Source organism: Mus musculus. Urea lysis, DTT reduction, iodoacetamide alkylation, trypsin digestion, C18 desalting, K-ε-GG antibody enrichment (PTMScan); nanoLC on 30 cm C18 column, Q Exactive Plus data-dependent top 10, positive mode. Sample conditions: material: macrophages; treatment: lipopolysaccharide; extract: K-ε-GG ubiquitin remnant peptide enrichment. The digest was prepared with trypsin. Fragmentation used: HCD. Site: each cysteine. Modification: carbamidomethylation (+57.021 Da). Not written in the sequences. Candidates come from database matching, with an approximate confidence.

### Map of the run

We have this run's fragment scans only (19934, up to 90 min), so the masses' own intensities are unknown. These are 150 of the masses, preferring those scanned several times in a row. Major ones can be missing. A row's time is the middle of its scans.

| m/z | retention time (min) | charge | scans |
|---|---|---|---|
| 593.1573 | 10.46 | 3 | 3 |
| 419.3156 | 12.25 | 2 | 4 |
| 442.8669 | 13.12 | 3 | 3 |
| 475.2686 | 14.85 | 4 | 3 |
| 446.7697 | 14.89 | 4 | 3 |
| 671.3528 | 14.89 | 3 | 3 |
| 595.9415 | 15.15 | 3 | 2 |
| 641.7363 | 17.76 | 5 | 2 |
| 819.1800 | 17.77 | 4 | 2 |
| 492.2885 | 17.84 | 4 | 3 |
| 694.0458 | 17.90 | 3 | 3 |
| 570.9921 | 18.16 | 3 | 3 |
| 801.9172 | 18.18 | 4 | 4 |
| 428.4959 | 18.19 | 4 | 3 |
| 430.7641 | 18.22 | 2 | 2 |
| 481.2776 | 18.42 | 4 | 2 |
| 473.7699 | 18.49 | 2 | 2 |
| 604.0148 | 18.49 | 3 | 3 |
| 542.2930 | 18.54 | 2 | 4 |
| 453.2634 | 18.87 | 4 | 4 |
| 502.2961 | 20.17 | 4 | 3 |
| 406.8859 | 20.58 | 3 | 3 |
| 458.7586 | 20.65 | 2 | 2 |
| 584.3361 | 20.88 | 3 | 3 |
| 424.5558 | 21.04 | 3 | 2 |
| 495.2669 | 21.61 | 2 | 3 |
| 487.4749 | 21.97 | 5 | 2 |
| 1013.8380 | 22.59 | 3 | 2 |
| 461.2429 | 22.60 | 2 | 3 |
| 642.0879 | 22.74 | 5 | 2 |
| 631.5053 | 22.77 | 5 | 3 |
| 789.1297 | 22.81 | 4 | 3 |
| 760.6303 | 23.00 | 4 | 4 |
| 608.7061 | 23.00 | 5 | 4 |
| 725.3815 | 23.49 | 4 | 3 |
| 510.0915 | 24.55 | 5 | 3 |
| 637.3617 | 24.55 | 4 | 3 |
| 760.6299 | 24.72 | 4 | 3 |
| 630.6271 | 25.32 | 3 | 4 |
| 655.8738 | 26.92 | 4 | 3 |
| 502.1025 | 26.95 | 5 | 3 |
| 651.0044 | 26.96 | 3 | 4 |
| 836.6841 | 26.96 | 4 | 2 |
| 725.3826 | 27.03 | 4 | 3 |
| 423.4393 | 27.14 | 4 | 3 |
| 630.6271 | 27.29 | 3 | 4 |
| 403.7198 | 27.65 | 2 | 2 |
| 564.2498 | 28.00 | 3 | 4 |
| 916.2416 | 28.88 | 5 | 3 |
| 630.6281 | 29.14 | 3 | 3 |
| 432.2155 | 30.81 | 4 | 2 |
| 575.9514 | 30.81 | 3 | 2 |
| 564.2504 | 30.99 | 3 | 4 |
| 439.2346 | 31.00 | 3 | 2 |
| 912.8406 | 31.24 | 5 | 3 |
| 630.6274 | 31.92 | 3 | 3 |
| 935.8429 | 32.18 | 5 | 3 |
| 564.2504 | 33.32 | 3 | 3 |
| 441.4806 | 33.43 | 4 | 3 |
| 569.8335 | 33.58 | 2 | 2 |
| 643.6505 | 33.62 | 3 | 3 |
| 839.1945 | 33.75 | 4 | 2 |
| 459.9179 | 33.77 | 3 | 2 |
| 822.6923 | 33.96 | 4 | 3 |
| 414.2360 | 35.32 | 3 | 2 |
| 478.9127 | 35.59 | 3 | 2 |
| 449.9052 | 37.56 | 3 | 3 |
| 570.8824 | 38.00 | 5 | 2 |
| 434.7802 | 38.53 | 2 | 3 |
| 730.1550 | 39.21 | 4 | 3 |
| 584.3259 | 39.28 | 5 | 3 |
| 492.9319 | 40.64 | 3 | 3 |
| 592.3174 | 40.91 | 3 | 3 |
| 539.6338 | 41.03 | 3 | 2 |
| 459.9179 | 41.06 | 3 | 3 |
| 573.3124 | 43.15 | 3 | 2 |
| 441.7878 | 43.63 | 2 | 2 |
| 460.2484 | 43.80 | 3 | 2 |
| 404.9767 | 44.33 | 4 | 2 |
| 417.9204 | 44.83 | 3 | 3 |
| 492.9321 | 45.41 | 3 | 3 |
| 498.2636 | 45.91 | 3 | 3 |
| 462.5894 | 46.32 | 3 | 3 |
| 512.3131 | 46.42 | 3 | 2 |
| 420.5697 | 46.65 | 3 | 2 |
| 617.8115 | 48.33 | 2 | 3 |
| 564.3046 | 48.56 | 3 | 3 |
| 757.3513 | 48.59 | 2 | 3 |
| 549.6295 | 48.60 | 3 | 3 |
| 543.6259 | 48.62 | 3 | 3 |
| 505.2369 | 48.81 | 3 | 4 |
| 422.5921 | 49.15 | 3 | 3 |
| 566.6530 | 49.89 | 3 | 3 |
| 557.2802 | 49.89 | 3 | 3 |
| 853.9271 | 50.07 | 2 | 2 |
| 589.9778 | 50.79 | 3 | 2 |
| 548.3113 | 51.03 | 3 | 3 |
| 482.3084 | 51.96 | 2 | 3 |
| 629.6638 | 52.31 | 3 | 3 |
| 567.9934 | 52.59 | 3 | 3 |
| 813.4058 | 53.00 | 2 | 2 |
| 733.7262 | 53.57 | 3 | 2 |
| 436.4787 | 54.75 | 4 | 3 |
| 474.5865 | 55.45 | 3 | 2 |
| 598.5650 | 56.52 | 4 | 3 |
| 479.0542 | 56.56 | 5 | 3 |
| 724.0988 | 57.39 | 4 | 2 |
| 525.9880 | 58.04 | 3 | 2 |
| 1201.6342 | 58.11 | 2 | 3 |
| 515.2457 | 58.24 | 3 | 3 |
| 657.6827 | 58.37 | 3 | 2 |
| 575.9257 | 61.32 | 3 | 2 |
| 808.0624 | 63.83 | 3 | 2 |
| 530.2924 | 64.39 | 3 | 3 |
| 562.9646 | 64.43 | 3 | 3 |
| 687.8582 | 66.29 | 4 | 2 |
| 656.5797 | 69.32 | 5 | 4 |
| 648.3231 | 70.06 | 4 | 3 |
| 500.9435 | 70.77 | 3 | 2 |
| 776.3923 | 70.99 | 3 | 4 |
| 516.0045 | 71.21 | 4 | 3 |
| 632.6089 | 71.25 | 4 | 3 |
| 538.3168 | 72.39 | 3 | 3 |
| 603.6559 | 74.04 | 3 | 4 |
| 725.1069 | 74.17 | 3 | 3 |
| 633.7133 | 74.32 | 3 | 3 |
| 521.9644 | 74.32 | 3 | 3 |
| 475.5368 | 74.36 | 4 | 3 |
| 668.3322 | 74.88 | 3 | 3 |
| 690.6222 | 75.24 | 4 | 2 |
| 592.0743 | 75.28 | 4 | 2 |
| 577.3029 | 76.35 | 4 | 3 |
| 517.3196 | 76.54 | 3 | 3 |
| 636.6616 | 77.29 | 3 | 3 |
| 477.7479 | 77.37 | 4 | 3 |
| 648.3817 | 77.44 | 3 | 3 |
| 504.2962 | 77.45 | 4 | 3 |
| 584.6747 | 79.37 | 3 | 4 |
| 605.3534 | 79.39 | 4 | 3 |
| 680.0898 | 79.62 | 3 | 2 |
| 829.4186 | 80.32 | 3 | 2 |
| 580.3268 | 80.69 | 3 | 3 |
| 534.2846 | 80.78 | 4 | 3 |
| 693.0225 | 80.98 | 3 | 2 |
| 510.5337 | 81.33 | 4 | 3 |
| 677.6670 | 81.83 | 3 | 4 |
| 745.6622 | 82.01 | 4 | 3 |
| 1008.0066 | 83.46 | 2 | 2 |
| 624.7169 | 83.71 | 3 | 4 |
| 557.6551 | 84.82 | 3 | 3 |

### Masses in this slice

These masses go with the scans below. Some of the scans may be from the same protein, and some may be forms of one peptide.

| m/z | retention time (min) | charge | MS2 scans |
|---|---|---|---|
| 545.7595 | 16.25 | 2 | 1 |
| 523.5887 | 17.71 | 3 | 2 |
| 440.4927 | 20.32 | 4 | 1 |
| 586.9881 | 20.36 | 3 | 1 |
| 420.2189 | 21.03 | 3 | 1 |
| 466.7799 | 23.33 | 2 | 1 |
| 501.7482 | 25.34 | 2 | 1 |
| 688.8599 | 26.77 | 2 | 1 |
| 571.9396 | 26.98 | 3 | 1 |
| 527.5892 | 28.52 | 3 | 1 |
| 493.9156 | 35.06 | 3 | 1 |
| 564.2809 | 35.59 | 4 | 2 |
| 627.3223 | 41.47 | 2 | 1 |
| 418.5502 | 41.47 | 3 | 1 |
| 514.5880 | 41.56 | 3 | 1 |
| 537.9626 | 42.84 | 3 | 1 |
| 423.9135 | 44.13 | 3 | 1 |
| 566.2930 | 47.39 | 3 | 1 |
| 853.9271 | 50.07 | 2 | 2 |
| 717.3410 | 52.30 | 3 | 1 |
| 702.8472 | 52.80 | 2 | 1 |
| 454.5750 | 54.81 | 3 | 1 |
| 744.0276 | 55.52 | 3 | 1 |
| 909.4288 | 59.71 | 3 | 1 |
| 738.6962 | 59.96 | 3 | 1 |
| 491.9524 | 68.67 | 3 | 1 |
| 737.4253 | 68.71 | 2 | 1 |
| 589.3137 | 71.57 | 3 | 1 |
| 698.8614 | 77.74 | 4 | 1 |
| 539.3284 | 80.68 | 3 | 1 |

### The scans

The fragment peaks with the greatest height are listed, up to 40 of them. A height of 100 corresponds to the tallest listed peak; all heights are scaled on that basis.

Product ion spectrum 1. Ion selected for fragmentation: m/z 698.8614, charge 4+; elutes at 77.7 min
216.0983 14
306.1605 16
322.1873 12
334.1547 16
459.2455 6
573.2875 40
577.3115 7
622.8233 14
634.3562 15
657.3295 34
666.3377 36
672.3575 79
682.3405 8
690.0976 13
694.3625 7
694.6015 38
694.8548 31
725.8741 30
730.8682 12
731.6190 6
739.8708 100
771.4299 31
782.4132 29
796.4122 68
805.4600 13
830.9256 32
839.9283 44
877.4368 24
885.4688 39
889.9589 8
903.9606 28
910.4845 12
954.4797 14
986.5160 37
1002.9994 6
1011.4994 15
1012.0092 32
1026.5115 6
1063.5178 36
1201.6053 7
Peak annotations:
ion	m/z
y2 +FR	322.1873
y3 +H	459.2455
y4 +N	573.2875
y5 +V	672.3575
y6 +V	771.4299
y7 +N	885.4688
y8 +T	986.5160
y10 +SQ	1201.6053
b11++	622.8233
b12++ +S	666.3377
b13++ +F	739.8708
b14++ +L	796.4122
b15++ +S	839.9283
b16++ +Q	903.9606
b17++ +T	954.4797
b18++ +N	1011.4994
b12-H2O++	657.3295
b13-H2O++	730.8682
b15-H2O++	830.9256
b18-NH3++	1002.9994
precursor-H2O++++	694.3625
precursor-NH3++++	694.6015
SQ internal	216.0983
precursor-NH3++++ isotope	694.8548
b18++ isotope	1012.0092
Best candidate: ESDRRPGSFVLSFLSQTNVVNHFR
Reliability: 99%
Source protein: Ras GTPase-activating protein 1 (Rasa1, E9PYG6)

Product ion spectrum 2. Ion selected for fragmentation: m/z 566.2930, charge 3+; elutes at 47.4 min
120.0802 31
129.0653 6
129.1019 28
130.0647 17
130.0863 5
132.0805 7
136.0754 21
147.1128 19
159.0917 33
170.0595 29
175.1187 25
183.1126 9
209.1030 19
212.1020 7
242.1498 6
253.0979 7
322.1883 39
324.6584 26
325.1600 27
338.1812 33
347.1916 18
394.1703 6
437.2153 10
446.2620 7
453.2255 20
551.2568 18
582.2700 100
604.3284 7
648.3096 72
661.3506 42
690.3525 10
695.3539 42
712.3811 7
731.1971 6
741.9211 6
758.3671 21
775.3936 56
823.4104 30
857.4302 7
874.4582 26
Peak annotations:
ion	m/z
y1 +K	147.1128
y3 +AE	347.1916
y4 +V	446.2620
y6 +GT	604.3284
y7 +G	661.3506
y8 +N	775.3936
y9 +V	874.4582
b2 +AH	209.1030
b3 +L	322.1883
b4 +M	453.2255
b5 +E	582.2700
b6 +I	695.3539
b7 +Q	823.4104
y1-H2O	129.1019
y1-NH3	130.0863
y8-NH3	758.3671
y9-NH3	857.4302
IQ internal	242.1498
Best candidate: AHLMEIQVNGGTVAEK
Reliability: 99%
Source protein: Large ribosomal subunit protein uL3 (Rpl3, P27659)

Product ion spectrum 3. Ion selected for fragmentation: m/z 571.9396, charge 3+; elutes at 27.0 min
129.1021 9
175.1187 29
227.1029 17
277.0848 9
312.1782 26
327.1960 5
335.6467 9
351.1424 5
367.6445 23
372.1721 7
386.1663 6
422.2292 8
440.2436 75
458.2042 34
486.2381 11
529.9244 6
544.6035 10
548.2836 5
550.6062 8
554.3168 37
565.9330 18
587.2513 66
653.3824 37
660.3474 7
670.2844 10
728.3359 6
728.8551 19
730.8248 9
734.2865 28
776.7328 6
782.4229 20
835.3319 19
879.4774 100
Peak annotations: none made
Best candidate: none found

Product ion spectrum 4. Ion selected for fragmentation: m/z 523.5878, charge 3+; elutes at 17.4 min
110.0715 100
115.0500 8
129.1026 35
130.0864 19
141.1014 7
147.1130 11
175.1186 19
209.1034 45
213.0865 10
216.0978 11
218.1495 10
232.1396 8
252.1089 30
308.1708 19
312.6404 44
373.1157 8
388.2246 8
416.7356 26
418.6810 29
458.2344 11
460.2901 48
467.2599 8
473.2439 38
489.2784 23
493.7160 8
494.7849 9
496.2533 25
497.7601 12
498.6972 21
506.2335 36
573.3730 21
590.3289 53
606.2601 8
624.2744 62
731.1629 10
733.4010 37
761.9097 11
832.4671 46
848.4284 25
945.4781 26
Peak annotations:
ion	m/z
y1 +K	147.1130
y2 +A	218.1495
y3 +K(gg)	460.2901
y4 +I	573.3730
y5 +C	733.4010
y6 +D	848.4284
y7 +P	945.4781
y7++	473.2439
b2 +HN	252.1089
b5 +KED	624.2744
b5++	312.6404
b7++ +PD	418.6810
b8++ +C	498.6972
y1-H2O	129.1026
y1-NH3	130.0864
b5-H2O	606.2601
DP internal	213.0865
PDC internal	373.1157
imm(H)	110.0715
Best candidate: HNKEDPDCIK(gg)AK
Reliability: 99%
Source protein: Tetratricopeptide repeat protein 17 (Ttc17, E9PVB5)

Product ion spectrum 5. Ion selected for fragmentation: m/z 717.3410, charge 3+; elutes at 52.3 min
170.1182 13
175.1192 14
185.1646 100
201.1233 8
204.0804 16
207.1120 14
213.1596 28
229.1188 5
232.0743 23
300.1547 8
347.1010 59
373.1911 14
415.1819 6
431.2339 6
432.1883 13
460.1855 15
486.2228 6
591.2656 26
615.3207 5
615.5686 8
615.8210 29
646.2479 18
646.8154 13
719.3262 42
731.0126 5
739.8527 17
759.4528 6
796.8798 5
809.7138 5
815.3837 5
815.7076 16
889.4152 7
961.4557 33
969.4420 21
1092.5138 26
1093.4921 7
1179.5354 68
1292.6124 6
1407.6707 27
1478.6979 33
Peak annotations:
ion	m/z
y1 +R	175.1192
y3 +QQ	431.2339
y4 +C	591.2656
y5 +Q	719.3262
y6 +K(gg)	961.4557
y7 +M	1092.5138
y8 +S	1179.5354
y9 +I	1292.6124
y9++	646.8154
y10 +D	1407.6707
y11 +A	1478.6979
y11++	739.8527
y14++ +ADI	889.4152
y15++ +C	969.4420
b2 +LV	213.1596
b3 +C	373.1911
a2	185.1646
IS internal	201.1233
CA-CO internal	204.0804
DI internal	229.1188
CA internal	232.0743
ADI internal	300.1547
CAD internal	347.1010
DIAD internal	415.1819
CADI internal	460.1855
Best candidate: LVCADIADISMK(gg)QCQQR
Reliability: 99%
Source protein: mRNA cap guanine-N(7) methyltransferase (Rnmt, Q9D0L8)

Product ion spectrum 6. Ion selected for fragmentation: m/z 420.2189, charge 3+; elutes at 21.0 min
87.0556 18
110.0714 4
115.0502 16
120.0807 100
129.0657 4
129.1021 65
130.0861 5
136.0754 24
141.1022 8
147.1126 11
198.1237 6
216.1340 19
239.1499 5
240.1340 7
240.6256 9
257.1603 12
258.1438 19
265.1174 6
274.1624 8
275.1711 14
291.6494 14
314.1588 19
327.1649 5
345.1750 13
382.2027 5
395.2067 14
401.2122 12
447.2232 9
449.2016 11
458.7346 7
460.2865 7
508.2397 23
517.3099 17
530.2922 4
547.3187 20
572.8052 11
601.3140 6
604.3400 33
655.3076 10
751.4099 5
Peak annotations:
ion	m/z
y1 +K	147.1126
y2 +Q	275.1711
y3 +K(gg)	517.3099
y4 +S	604.3400
y5 +F	751.4099
b2 +SK	216.1340
b3 +E	345.1750
b4 +Y	508.2397
b5 +F	655.3076
y1-H2O	129.1021
y1-NH3	130.0861
y2-H2O	257.1603
y2-NH3	258.1438
b2-H2O	198.1237
b3-H2O	327.1649
imm(F)	120.0807
imm(Y)	136.0754
Best candidate: SKEYFSK(gg)QK
Reliability: 99%
Source protein: Peroxiredoxin-1 (Prdx1, P35700)

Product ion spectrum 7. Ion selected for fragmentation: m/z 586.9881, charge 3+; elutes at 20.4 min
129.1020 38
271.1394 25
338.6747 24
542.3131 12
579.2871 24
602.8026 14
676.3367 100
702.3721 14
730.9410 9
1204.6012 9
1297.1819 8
Peak annotations:
ion	m/z
y5	579.2871
y6 +P	676.3367
y6++	338.6747
y11	1204.6012
y11++	602.8026
y13++ +AK	702.3721
b9++	542.3131
Best candidate: IK(gg)AKPTSDKPGSPYR
Reliability: 85%
Source protein: Long-chain-fatty-acid--CoA ligase 4 (Acsl4, Q9QUJ7)

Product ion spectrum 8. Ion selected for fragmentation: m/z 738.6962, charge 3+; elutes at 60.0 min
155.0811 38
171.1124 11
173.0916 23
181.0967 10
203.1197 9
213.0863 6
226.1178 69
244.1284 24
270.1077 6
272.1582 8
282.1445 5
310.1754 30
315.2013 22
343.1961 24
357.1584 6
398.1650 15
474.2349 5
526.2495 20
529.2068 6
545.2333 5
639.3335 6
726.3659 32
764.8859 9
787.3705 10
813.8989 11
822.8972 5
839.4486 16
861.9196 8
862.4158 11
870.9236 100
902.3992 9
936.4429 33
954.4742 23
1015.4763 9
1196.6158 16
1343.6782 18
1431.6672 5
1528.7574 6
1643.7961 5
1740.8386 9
Peak annotations:
ion	m/z
y2 +YK	310.1754
y4 +SE	526.2495
y5 +L	639.3335
y6 +S	726.3659
y7 +I	839.4486
y8 +D	954.4742
y9 +K(gg)	1196.6158
y10 +F	1343.6782
y12 +GQ	1528.7574
y12++	764.8859
y13 +D	1643.7961
y14 +P	1740.8386
y14++	870.9236
y15++ +M	936.4429
b2 +AT	173.0916
b3 +A	244.1284
b4 +V	343.1961
b5 +M	474.2349
y14-H2O++	861.9196
y14-NH3++	862.4158
b2-H2O	155.0811
b3-H2O	226.1178
a4	315.2013
AV internal	171.1124
PD internal	213.0863
PDG internal	270.1077
TAV internal	272.1582
PDGQ internal	398.1650
PDGQF internal	545.2333
PDGQFK(gg) internal	787.3705
Best candidate: ATAVMPDGQFK(gg)DISLSEYK
Reliability: 99%
Source protein: Peroxiredoxin-1 (Prdx1, P35700)

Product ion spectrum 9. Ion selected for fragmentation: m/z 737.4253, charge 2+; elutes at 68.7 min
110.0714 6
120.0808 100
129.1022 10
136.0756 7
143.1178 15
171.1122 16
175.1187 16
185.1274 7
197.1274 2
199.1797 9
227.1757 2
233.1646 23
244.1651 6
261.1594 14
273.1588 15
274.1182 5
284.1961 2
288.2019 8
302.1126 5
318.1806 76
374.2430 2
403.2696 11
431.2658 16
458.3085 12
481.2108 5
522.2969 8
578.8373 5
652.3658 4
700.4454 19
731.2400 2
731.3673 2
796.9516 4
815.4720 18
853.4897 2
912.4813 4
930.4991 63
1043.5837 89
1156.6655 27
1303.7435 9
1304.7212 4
Peak annotations:
ion	m/z
y1 +R	175.1187
y2 +L	288.2019
y4 +GI	458.3085
y5 +K(gg)	700.4454
y6 +D	815.4720
y7 +D	930.4991
y8 +I	1043.5837
y8++	522.2969
y9 +I	1156.6655
y9++	578.8373
y10 +F	1303.7435
y10++	652.3658
b2 +GL	171.1122
b3 +F	318.1806
b4 +I	431.2658
y7-H2O	912.4813
a2	143.1178
a4	403.2696
II-CO internal	199.1797
II internal	227.1757
LF-CO internal	233.1646
LF internal	261.1594
GIL internal	284.1961
LFI internal	374.2430
imm(F)	120.0808
Best candidate: GLFIIDDK(gg)GILR
Reliability: 99%
Source protein: Peroxiredoxin-1 (Prdx1, P35700)

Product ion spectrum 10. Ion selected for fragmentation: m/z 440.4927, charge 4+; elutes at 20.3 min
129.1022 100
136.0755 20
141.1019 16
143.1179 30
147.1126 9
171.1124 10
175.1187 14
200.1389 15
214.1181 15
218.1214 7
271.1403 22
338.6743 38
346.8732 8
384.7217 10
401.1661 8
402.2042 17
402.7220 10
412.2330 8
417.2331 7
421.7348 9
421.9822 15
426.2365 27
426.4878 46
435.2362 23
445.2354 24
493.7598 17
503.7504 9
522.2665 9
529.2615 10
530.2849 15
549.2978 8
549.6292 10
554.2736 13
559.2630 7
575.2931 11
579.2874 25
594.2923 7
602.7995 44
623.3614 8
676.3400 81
The same neutral mass as scan 7, at another charge and at about the same time. The peaks in common include that scan's y5, y6, y6++ and y11++.
Peak annotations:
ion	m/z
y1 +R	175.1187
y3 +PY	435.2362
y3++	218.1214
y4 +S	522.2665
y5 +G	579.2874
y6 +P	676.3400
y6++	338.6743
y7++ +K	402.7220
y9++ +SD	503.7504
y10++ +T	554.2736
y11++ +P	602.7995
y11+++	402.2042
y14+++ +K(gg)AK	549.2978
y11-NH3++	594.2923
b7-NH3++	412.2330
AK internal	200.1389
PTSD internal	401.1661
PTSDK internal	529.2615
imm(Y)	136.0755
y14+++ isotope	549.6292
Best candidate: IK(gg)AKPTSDKPGSPYR
Reliability: 70%
Other candidates: IKAK(gg)PTSDKPGSPYR - 30%
Source protein: Long-chain-fatty-acid--CoA ligase 4 (Acsl4, Q9QUJ7)

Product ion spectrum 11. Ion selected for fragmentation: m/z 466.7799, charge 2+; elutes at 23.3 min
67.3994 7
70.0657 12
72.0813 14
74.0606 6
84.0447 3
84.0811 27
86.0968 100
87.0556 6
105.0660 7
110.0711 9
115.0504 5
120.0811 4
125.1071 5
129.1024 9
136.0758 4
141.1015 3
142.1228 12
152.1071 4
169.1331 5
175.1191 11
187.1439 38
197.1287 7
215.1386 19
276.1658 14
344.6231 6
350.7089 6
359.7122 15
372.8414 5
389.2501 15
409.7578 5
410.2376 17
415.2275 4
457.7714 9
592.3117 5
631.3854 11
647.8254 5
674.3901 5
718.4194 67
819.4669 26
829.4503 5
Peak annotations:
ion	m/z
y1 +R	175.1191
y2 +T	276.1658
y3 +L	389.2501
y4 +K(gg)	631.3854
y5 +S	718.4194
y5++	359.7122
y6 +T	819.4669
y6++	410.2376
b2 +LT	215.1386
y5-H2O++	350.7089
b2-H2O	197.1287
a2	187.1439
precursor-H2O++	457.7714
imm(T)	74.0606
imm(L/I)	86.0968
Best candidate: LTSK(gg)LTR
Reliability: 99%
Source protein: MAP/microtubule affinity-regulating kinase 3 (Mark3, Q03141) (or a close relative)

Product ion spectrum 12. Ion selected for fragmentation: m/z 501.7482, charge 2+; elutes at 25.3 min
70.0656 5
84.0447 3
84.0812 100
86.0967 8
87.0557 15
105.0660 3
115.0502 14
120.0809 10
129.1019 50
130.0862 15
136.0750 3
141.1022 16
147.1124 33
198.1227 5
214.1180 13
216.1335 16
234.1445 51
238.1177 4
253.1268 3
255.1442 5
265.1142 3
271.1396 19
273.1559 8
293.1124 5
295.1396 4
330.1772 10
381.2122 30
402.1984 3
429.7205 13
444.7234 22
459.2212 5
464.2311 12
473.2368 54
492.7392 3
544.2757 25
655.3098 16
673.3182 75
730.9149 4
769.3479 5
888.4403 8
Peak annotations:
ion	m/z
y1 +K	147.1124
y2 +S	234.1445
y3 +F	381.2122
y4 +Y	544.2757
y5 +E	673.3182
b2 +SK(gg)	330.1772
b3 +E	459.2212
b5 +YF	769.3479
y1-H2O	129.1019
y1-NH3	130.0862
y2-H2O	216.1335
y5-H2O	655.3098
precursor-H2O++	492.7392
EY internal	293.1124
imm(E-H2O)	84.0447
imm(K-NH3)	84.0812
imm(F)	120.0809
imm(Y)	136.0750
Best candidate: SK(gg)EYFSK
Reliability: 99%
Source protein: Peroxiredoxin-1 (Prdx1, P35700) (or a close relative)

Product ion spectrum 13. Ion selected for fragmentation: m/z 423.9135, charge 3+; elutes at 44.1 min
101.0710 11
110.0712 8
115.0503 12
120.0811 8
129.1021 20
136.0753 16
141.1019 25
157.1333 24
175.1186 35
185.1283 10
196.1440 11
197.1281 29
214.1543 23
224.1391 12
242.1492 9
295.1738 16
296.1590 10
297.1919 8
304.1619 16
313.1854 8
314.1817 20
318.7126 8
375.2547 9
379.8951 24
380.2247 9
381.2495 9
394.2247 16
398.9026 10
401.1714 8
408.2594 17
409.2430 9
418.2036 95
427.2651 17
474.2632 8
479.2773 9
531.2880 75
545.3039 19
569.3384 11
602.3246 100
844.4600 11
Peak annotations:
ion	m/z
y1 +R	175.1186
y2 +E	304.1619
y3 +N	418.2036
y4 +L	531.2880
y5 +A	602.3246
y6 +K(gg)	844.4600
y7++ +L	479.2773
b2 +QL	242.1492
b3 +A	313.1854
b2-H2O	224.1391
b3-H2O	295.1738
b3-NH3	296.1590
b4-H2O	408.2594
b4-NH3	409.2430
a1	101.0710
a2	214.1543
LA-CO internal	157.1333
LA internal	185.1283
K(gg)A internal	314.1817
ALK(gg) internal	427.2651
Best candidate: QLALK(gg)ALNER
Reliability: 99%
Source protein: Transmembrane protein 115 (Tmem115, Q9WUH1)

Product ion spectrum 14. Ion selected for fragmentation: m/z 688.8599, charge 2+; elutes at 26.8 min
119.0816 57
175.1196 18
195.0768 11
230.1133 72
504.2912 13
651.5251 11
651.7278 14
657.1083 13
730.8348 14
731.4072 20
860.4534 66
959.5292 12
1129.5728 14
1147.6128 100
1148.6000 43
Peak annotations:
ion	m/z
y1 +R	175.1196
y3 +SK(gg)	504.2912
y5 +NL	731.4072
y6 +E	860.4534
y7 +V	959.5292
y9 +ST	1147.6128
b2 +TQ	230.1133
Best candidate: TQSTVENLSK(gg)R
Reliability: 99%
Source protein: Glycerol kinase (Gk, Q64516)

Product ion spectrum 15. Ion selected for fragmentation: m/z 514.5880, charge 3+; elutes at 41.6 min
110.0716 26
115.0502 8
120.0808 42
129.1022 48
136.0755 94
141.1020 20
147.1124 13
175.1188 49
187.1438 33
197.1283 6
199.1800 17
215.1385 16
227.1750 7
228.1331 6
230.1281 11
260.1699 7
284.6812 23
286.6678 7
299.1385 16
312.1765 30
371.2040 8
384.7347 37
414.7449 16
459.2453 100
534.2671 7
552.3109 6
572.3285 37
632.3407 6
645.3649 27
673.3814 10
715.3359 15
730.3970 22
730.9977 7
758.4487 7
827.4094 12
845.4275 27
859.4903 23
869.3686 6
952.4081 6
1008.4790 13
Peak annotations:
ion	m/z
y1 +R	175.1188
y2 +H	312.1765
y3 +F	459.2453
y3++	230.1281
y4 +I	572.3285
y4++	286.6678
y5 +T	673.3814
y6 +G	730.3970
y7 +D	845.4275
y8 +Y	1008.4790
b2 +K(gg)Q	371.2040
b3 +Y	534.2671
b6 +YDG	869.3686
y7-H2O	827.4094
b7-H2O	952.4081
TI-CO internal	187.1438
TI-H2O internal	197.1283
TI internal	215.1385
imm(H)	110.0716
imm(F)	120.0808
imm(Y)	136.0755
Best candidate: K(gg)QYYDGTIFHR
Reliability: 99%
Source protein: RING-type E3 ubiquitin-protein ligase PPIL2 (Ppil2, Q9D787)

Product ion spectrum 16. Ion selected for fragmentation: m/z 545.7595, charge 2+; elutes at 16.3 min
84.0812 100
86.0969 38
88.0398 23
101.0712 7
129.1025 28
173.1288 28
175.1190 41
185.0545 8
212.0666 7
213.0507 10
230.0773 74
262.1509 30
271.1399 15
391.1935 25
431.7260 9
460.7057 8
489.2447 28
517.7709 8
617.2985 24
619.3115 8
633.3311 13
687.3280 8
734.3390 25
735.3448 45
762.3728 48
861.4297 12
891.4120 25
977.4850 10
Peak annotations:
ion	m/z
y1 +R	175.1190
y2 +S	262.1509
y3 +E	391.1935
y4 +K(gg)	633.3311
y5 +E	762.3728
b2 +DN	230.0773
b2-H2O	212.0666
b2-NH3	213.0507
a1	88.0398
Best candidate: DNVEK(gg)ESR
Reliability: 99%
Source protein: Protein MIS12 homolog (Mis12, Q9CY25)

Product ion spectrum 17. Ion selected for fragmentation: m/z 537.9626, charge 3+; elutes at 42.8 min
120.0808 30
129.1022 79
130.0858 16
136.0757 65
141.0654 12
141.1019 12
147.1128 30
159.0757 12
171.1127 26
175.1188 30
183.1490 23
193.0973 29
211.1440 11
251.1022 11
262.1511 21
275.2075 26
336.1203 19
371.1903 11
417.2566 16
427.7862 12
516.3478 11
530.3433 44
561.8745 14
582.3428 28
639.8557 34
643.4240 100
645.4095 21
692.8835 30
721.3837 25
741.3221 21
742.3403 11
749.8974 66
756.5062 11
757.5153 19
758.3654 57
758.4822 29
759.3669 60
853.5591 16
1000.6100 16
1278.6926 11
Peak annotations:
ion	m/z
y1 +K	147.1128
y2 +K	275.2075
y4 +QI	516.3478
y6 +LE	758.4822
y7 +K(gg)	1000.6100
y8++ +Y	582.3428
y9 +D	1278.6926
y9++	639.8557
y10++ +Y	721.3837
y11++ +G	749.8974
b2 +IG	171.1127
y1-H2O	129.1022
y1-NH3	130.0858
GYD internal	336.1203
LEQ internal	371.1903
imm(Y)	136.0757
Best candidate: IGYDYK(gg)LEQIKK
Reliability: 99%
Source protein: Long-chain-fatty-acid--CoA ligase 4 (Acsl4, Q9QUJ7)

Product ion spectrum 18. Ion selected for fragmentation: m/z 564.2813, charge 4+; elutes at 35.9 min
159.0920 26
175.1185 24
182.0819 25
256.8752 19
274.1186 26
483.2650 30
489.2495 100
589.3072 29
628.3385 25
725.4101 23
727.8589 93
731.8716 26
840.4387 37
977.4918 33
Peak annotations:
ion	m/z
y1 +R	175.1185
y4 +PNP	483.2650
y5 +K(gg)	725.4101
y6 +D	840.4387
y7 +H	977.4918
y7++	489.2495
y9++ +TV	589.3072
y12++ +GGY	727.8589
imm(W)	159.0920
Best candidate: LKDWQEGGYTVHDK(gg)PNPR
Reliability: 90%
Source protein: Long-chain-fatty-acid--CoA ligase 4 (Acsl4, Q9QUJ7)

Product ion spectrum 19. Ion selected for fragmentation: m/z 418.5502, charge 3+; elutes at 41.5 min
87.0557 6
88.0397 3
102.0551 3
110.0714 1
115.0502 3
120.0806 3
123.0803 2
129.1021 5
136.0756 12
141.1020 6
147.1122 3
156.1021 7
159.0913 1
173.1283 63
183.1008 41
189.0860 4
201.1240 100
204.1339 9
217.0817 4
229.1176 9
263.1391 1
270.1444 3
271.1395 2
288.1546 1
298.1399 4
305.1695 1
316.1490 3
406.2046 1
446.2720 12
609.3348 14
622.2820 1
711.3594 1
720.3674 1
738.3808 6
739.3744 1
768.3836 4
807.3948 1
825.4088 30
Peak annotations:
ion	m/z
y1 +K	147.1122
y2 +G	204.1339
y3 +K(gg)	446.2720
y4 +Y	609.3348
y4++	305.1695
y5 +E	738.3808
y6 +S	825.4088
b2 +DI	229.1176
b3 +S	316.1490
y1-H2O	129.1021
y5-H2O	720.3674
y6-H2O	807.3948
b3-H2O	298.1399
a1	88.0397
a2	201.1240
a3	288.1546
SE-CO internal	189.0860
SE internal	217.0817
YK(gg) internal	406.2046
SEYK(gg) internal	622.2820
imm(E)	102.0551
imm(Y)	136.0756
Best candidate: DISLSEYK(gg)GK
Reliability: 99%
Source protein: Peroxiredoxin-1 (Prdx1, P35700)

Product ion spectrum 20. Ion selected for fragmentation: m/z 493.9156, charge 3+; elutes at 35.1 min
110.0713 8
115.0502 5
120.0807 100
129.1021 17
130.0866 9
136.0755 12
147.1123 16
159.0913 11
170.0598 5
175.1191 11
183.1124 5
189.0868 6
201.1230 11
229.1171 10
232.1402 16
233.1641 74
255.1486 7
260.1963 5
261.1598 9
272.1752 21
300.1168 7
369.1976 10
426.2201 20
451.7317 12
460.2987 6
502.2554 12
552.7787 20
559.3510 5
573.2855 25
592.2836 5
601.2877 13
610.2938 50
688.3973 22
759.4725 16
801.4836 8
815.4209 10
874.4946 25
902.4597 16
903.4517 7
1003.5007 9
Peak annotations:
ion	m/z
y1 +R	175.1191
y2 +G	232.1402
y3 +H	369.1976
y4 +G	426.2201
y5 +F	573.2855
y6 +K(gg)	815.4209
y7 +S	902.4597
y7++	451.7317
y8 +T	1003.5007
y8++	502.2554
y9++ +T	552.7787
y10++ +D	610.2938
b2 +FI	261.1598
y10-H2O++	601.2877
a2	233.1641
TS internal	189.0868
ID-CO internal	201.1230
ID internal	229.1171
imm(H)	110.0713
imm(F)	120.0807
Best candidate: FIDTTSK(gg)FGHGR
Reliability: 99%
Source protein: Large ribosomal subunit protein uL3 (Rpl3, P27659)

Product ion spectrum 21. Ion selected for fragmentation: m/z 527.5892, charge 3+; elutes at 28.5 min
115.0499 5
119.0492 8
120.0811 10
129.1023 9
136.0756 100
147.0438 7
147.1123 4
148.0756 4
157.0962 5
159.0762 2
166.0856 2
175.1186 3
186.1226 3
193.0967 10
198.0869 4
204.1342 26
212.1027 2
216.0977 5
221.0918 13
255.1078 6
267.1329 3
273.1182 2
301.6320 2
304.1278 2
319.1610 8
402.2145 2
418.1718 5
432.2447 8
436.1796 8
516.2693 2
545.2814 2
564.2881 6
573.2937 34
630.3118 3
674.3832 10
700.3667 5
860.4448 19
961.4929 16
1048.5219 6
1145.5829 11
Peak annotations:
ion	m/z
y1 +K	147.1123
y2 +G	204.1342
y3 +D	319.1610
y4 +L	432.2447
y5 +K(gg)	674.3832
y6++ +E	402.2145
y7 +G	860.4448
y8 +T	961.4929
y9 +S	1048.5219
y10 +P	1145.5829
y10++	573.2937
y11++ +N	630.3118
b2 +YG	221.0918
b4 +TN	436.1796
y1-H2O	129.1023
y2-H2O	186.1226
y10-H2O++	564.2881
b3-H2O	304.1278
b4-H2O	418.1718
a2	193.0967
GT internal	159.0762
TN-H2O internal	198.0869
NP internal	212.1027
TN internal	216.0977
GTN-H2O internal	255.1078
GTN internal	273.1182
imm(Y)	136.0756
Best candidate: YGTNPSTGEK(gg)LDGK
Reliability: 99%
Source protein: RING-type E3 ubiquitin-protein ligase PPIL2 (Ppil2, Q9D787)

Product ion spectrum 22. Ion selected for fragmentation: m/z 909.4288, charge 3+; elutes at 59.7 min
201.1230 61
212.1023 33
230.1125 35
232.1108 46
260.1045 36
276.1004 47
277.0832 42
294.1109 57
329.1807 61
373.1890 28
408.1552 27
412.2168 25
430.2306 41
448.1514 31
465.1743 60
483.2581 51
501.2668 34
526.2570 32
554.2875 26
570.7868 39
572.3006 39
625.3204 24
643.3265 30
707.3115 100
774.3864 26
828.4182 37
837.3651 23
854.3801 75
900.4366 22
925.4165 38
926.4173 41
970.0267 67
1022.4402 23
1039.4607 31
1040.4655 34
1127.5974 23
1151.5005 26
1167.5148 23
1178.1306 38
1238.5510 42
Peak annotations:
ion	m/z
y2 +QM(ox)	294.1109
y3 +N	408.1552
y4 +G	465.1743
y5 +K(gg)	707.3115
y6 +F	854.3801
y7 +A	925.4165
y8 +N	1039.4607
y9 +Q	1167.5148
y10 +A	1238.5510
b2 +TV	201.1230
b3 +Q	329.1807
b4 +T	430.2306
b5 +A	501.2668
b6 +A	572.3006
b9 +ANA	828.4182
y2-CH4SO	230.1125
y2-H2O	276.1004
y2-NH3	277.0832
y4-NH3	448.1514
y8-NH3	1022.4402
b4-H2O	412.2168
b5-H2O	483.2581
b6-H2O	554.2875
y7 isotope	926.4173
y8 isotope	1040.4655
Best candidate: TVQTAAANAASTAATSAAQNAFK(gg)GNQM(ox)
Reliability: 99%
Source protein: Secretory carrier-associated membrane protein 1 (Scamp1, Q8K021)

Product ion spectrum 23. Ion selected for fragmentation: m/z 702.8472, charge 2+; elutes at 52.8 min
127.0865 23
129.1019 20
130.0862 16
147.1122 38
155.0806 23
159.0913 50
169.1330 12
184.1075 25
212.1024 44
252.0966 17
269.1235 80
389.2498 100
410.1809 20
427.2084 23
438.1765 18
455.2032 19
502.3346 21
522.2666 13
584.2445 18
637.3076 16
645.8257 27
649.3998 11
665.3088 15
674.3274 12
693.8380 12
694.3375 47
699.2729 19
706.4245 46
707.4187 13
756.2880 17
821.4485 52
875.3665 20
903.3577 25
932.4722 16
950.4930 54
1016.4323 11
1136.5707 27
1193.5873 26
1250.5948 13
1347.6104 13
Peak annotations: none made
Best candidate: unassigned

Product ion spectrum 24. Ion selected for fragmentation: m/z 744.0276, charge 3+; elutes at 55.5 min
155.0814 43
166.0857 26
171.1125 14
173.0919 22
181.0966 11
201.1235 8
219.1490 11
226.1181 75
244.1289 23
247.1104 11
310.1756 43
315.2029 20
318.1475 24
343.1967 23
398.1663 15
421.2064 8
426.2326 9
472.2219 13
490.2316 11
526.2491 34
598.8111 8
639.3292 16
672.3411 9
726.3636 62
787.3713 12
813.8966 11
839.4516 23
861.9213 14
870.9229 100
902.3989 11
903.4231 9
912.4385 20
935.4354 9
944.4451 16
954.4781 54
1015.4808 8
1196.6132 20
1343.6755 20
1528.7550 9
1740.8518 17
Against scan 8, the neutral mass is about 15.99 Da heavier. The peaks in common include scan 8's y6, y7, y8, y9, y10, y12, y14 and y14++. Shifted by that mass, divided by the ion's charge: that scan's b5 to 490.2316, y15++ to 944.4451.
Peak annotations:
ion	m/z
y2 +YK	310.1756
y4 +SE	526.2491
y5 +L	639.3292
y6 +S	726.3636
y7 +I	839.4516
y8 +D	954.4781
y9 +K(gg)	1196.6132
y9++	598.8111
y10 +F	1343.6755
y10++	672.3411
y12 +GQ	1528.7550
y14 +PD	1740.8518
y14++	870.9229
y15++ +M(ox)	944.4451
b2 +AT	173.0919
b3 +A	244.1289
b4 +V	343.1967
b5 +M(ox)	490.2316
y3-H2O	421.2064
y14-H2O++	861.9213
y15-CH4SO++	912.4385
y15-H2O++	935.4354
b2-H2O	155.0814
b3-H2O	226.1181
b5-CH4SO	426.2326
b5-H2O	472.2219
b14-H2O++	787.3713
a4	315.2029
AV internal	171.1125
IS internal	201.1235
VM(ox) internal	247.1104
AVM(ox) internal	318.1475
PDGQ internal	398.1663
Best candidate: ATAVM(ox)PDGQFK(gg)DISLSEYK
Reliability: 99%
Source protein: Peroxiredoxin-1 (Prdx1, P35700)

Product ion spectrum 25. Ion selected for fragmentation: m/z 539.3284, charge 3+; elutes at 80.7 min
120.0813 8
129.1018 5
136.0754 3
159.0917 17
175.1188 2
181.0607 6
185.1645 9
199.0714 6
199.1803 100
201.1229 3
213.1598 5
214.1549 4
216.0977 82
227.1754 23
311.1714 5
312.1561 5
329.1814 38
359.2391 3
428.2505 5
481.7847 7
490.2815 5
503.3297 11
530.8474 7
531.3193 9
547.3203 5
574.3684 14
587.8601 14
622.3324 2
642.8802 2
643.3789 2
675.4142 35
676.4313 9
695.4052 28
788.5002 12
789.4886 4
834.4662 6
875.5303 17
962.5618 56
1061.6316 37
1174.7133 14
Peak annotations: none made
Best candidate: unknown

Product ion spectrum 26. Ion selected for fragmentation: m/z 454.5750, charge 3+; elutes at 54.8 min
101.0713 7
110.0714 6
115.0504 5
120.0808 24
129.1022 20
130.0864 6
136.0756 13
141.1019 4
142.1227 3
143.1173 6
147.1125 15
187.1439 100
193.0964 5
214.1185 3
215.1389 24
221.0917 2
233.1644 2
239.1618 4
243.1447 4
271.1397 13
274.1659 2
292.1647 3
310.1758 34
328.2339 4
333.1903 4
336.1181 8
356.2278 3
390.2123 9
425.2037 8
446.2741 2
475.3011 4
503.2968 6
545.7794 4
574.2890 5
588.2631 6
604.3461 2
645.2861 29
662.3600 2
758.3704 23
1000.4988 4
Peak annotations:
ion	m/z
y1 +K	147.1125
y2 +Y	310.1758
y3 +D	425.2037
y4 +Y	588.2631
y5 +G	645.2861
y6 +I	758.3704
y7 +K(gg)	1000.4988
y8++ +F	574.2890
b2 +TL	215.1389
b4 +FK(gg)	604.3461
y1-H2O	129.1022
y1-NH3	130.0864
y2-H2O	292.1647
a2	187.1439
GY-CO internal	193.0964
GY internal	221.0917
K(gg)I-CO internal	328.2339
GYD internal	336.1181
K(gg)I internal	356.2278
FK(gg) internal	390.2123
LFK(gg) internal	503.2968
imm(F)	120.0808
imm(Y)	136.0756
Best candidate: TLFK(gg)IGYDYK
Reliability: 99%
Source protein: Long-chain-fatty-acid--CoA ligase 4 (Acsl4, Q9QUJ7)

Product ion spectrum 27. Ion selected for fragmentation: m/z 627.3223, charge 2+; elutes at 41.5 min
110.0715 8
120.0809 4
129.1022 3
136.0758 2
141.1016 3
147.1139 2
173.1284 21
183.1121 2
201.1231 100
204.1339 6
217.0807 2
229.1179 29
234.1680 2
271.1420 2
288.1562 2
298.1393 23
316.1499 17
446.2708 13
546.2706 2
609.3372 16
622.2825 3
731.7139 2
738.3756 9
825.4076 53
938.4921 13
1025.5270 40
Same neutral mass as scan 19, in a different charge state and at about the same time. The peaks in common include scan 19's b2, b3, y1, y2, y3, y4, y5 and y6.
Peak annotations:
ion	m/z
y1 +K	147.1139
y2 +G	204.1339
y3 +K(gg)	446.2708
y4 +Y	609.3372
y5 +E	738.3756
y6 +S	825.4076
y7 +L	938.4921
y8 +S	1025.5270
b2 +DI	229.1179
b3 +S	316.1499
y1-H2O	129.1022
b3-H2O	298.1393
a2	201.1231
a3	288.1562
SE internal	217.0807
SEYK(gg) internal	622.2825
imm(Y)	136.0758
Best candidate: DISLSEYK(gg)GK
Reliability: 99%
Source protein: Peroxiredoxin-1 (Prdx1, P35700)

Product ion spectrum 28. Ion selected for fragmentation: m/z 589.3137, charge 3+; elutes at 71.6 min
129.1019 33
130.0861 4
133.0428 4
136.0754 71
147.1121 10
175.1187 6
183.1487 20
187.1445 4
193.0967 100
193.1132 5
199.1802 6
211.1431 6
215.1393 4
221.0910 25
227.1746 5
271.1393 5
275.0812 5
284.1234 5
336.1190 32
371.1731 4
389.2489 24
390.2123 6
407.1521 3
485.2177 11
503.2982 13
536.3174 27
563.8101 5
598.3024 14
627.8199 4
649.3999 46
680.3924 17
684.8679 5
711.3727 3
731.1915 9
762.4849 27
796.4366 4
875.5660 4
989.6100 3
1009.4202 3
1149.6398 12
Peak annotations:
ion	m/z
y1 +K	147.1121
y2 +K(gg)	389.2489
y3 +F	536.3174
y4 +L	649.3999
y5 +I	762.4849
y6 +L	875.5660
y7 +N	989.6100
y8 +C	1149.6398
y10++ +PL	680.3924
b2 +GY	221.0910
b3 +D	336.1190
b4 +A	407.1521
y1-H2O	129.1019
y1-NH3	130.0861
a2	193.0967
PL-CO internal	183.1487
LI-CO internal	199.1802
PL internal	211.1431
LI internal	227.1746
CN internal	275.0812
DAP internal	284.1234
PLC internal	371.1731
FK(gg) internal	390.2123
PLCN internal	485.2177
LFK(gg) internal	503.2982
PLCNL internal	598.3024
imm(C(cam))	133.0428
imm(Y)	136.0754
Best candidate: GYDAPLCNLILFK(gg)K
Reliability: 99%
Source protein: Long-chain-fatty-acid--CoA ligase 4 (Acsl4, Q9QUJ7)

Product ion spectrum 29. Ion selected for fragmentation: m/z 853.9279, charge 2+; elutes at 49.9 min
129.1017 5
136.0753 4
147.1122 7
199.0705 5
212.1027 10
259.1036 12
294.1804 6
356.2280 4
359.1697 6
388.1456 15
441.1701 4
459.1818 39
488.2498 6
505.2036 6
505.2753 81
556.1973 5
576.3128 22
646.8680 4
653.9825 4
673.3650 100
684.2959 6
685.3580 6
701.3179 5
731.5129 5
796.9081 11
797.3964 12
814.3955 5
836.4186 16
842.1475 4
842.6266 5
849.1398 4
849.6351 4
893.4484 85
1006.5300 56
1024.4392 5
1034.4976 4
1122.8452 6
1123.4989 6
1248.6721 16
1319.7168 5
Peak annotations:
ion	m/z
y1 +K	147.1122
y2 +F	294.1804
y4 +PN	505.2753
y5 +A	576.3128
y6 +P	673.3650
y8 +GY	893.4484
y9 +I	1006.5300
y10 +K(gg)	1248.6721
y11 +A	1319.7168
b4	388.1456
b5 +A	459.1818
b6 +K(gg)	701.3179
b7 +I	814.3955
y1-H2O	129.1017
y4-NH3	488.2498
b2-H2O	199.0705
b5-H2O	441.1701
b6-NH3	684.2959
PN internal	212.1027
SGN internal	259.1036
K(gg)I internal	356.2280
PNF internal	359.1697
imm(Y)	136.0753
Best candidate: (ac)-SSGNAK(gg)IGYPAPNFK
Reliability: 99%
Source protein: Peroxiredoxin-1 (Prdx1, P35700)

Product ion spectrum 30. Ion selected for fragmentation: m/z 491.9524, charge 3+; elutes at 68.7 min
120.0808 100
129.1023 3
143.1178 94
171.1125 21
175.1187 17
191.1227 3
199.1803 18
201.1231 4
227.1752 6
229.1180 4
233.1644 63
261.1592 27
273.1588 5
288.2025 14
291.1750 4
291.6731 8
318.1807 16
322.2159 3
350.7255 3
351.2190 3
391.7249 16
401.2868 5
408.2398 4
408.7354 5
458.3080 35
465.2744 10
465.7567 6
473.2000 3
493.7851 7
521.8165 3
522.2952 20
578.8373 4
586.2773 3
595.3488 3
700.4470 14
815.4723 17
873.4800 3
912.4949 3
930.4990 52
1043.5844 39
The same neutral mass as scan 9, in a different charge state and at about the same time. The peaks in common include scan 9's y2, y4, y5, y6, y7, y8, y8++ and y9++.
Peak annotations:
ion	m/z
y1 +R	175.1187
y2 +L	288.2025
y3 +I	401.2868
y4 +G	458.3080
y5 +K(gg)	700.4470
y5++	350.7255
y6 +D	815.4723
y6++	408.2398
y7 +D	930.4990
y7++	465.7567
y8 +I	1043.5844
y8++	522.2952
y9++ +I	578.8373
b2 +GL	171.1125
b3 +F	318.1807
y7-H2O	912.4949
a2	143.1178
II-CO internal	199.1803
ID-CO internal	201.1231
II internal	227.1752
ID internal	229.1180
LF-CO internal	233.1644
LF internal	261.1592
DDK(gg) internal	473.2000
imm(F)	120.0808
Best candidate: GLFIIDDK(gg)GILR
Reliability: 99%
Source protein: Peroxiredoxin-1 (Prdx1, P35700)

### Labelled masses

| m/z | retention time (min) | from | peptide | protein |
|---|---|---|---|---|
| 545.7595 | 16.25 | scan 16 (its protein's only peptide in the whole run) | DNVEK(gg)ESR | Mis12 (rests on one peptide) |
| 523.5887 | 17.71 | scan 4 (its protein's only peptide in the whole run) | HNKEDPDCIK(gg)AK | Ttc17 (rests on one peptide) |
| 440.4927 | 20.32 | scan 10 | IK(gg)AKPTSDKPGSPYR (site uncertain) | Acsl4 |
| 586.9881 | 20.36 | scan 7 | IK(gg)AKPTSDKPGSPYR | Acsl4 |
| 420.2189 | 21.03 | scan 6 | SKEYFSK(gg)QK | Prdx1 |
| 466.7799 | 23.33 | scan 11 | LTSK(gg)LTR | Mark3 (or a close relative) |
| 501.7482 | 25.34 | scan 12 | SK(gg)EYFSK | Prdx1 (or a close relative) |
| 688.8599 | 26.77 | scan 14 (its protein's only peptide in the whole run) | TQSTVENLSK(gg)R | Gk (rests on one peptide) |
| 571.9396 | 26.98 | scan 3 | unassigned | - |
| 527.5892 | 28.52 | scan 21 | YGTNPSTGEK(gg)LDGK | Ppil2 |
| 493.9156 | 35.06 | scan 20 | FIDTTSK(gg)FGHGR | Rpl3 |
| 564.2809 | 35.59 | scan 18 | LKDWQEGGYTVHDK(gg)PNPR | Acsl4 |
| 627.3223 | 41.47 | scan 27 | DISLSEYK(gg)GK | Prdx1 |
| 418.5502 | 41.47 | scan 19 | DISLSEYK(gg)GK | Prdx1 |
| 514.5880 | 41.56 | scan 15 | K(gg)QYYDGTIFHR | Ppil2 |
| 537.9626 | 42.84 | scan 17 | IGYDYK(gg)LEQIKK | Acsl4 |
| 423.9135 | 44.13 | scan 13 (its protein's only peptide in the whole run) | QLALK(gg)ALNER | Tmem115 (rests on one peptide) |
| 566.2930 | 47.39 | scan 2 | AHLMEIQVNGGTVAEK | Rpl3 |
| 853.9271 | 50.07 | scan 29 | (ac)-SSGNAK(gg)IGYPAPNFK | Prdx1 |
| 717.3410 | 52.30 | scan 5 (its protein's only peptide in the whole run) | LVCADIADISMK(gg)QCQQR | Rnmt (rests on one peptide) |
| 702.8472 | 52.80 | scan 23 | unassigned | - |
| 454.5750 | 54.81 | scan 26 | TLFK(gg)IGYDYK | Acsl4 |
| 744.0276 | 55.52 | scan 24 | ATAVM(ox)PDGQFK(gg)DISLSEYK | Prdx1 |
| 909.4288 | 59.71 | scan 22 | TVQTAAANAASTAATSAAQNAFK(gg)GNQM(ox) | Scamp1 |
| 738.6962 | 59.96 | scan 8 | ATAVMPDGQFK(gg)DISLSEYK | Prdx1 |
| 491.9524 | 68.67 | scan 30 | GLFIIDDK(gg)GILR | Prdx1 |
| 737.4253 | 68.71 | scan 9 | GLFIIDDK(gg)GILR | Prdx1 |
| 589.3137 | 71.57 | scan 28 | GYDAPLCNLILFK(gg)K | Acsl4 |
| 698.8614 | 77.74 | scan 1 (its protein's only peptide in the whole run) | ESDRRPGSFVLSFLSQTNVVNHFR | Rasa1 (rests on one peptide) |
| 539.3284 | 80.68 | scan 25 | unassigned | - |

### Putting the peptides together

- Scans 2 and 20: 2 peptides of Large ribosomal subunit protein uL3 (Rpl3, P27659). These scans cover residues 178-193 and 367-378 of its 403 residues.
- Scans 6, 8, 9, 12, 19, 24, 27, 29 and 30: 6 peptides of Peroxiredoxin-1 (Prdx1, P35700). These scans cover residues 2-37, 129-140 and 191-199 of its 199 residues. 1 of the peptides could also come from a close relative.
- Scans 7, 10, 17, 18, 26 and 28: 5 peptides of Long-chain-fatty-acid--CoA ligase 4 (Acsl4, Q9QUJ7). These scans cover residues 46-60, 398-427 and 499-516 of its 711 residues.
- Scans 15 and 21: 2 peptides of RING-type E3 ubiquitin-protein ligase PPIL2 (Ppil2, Q9D787). These scans cover residues 73-86 and 313-323 of its 521 residues.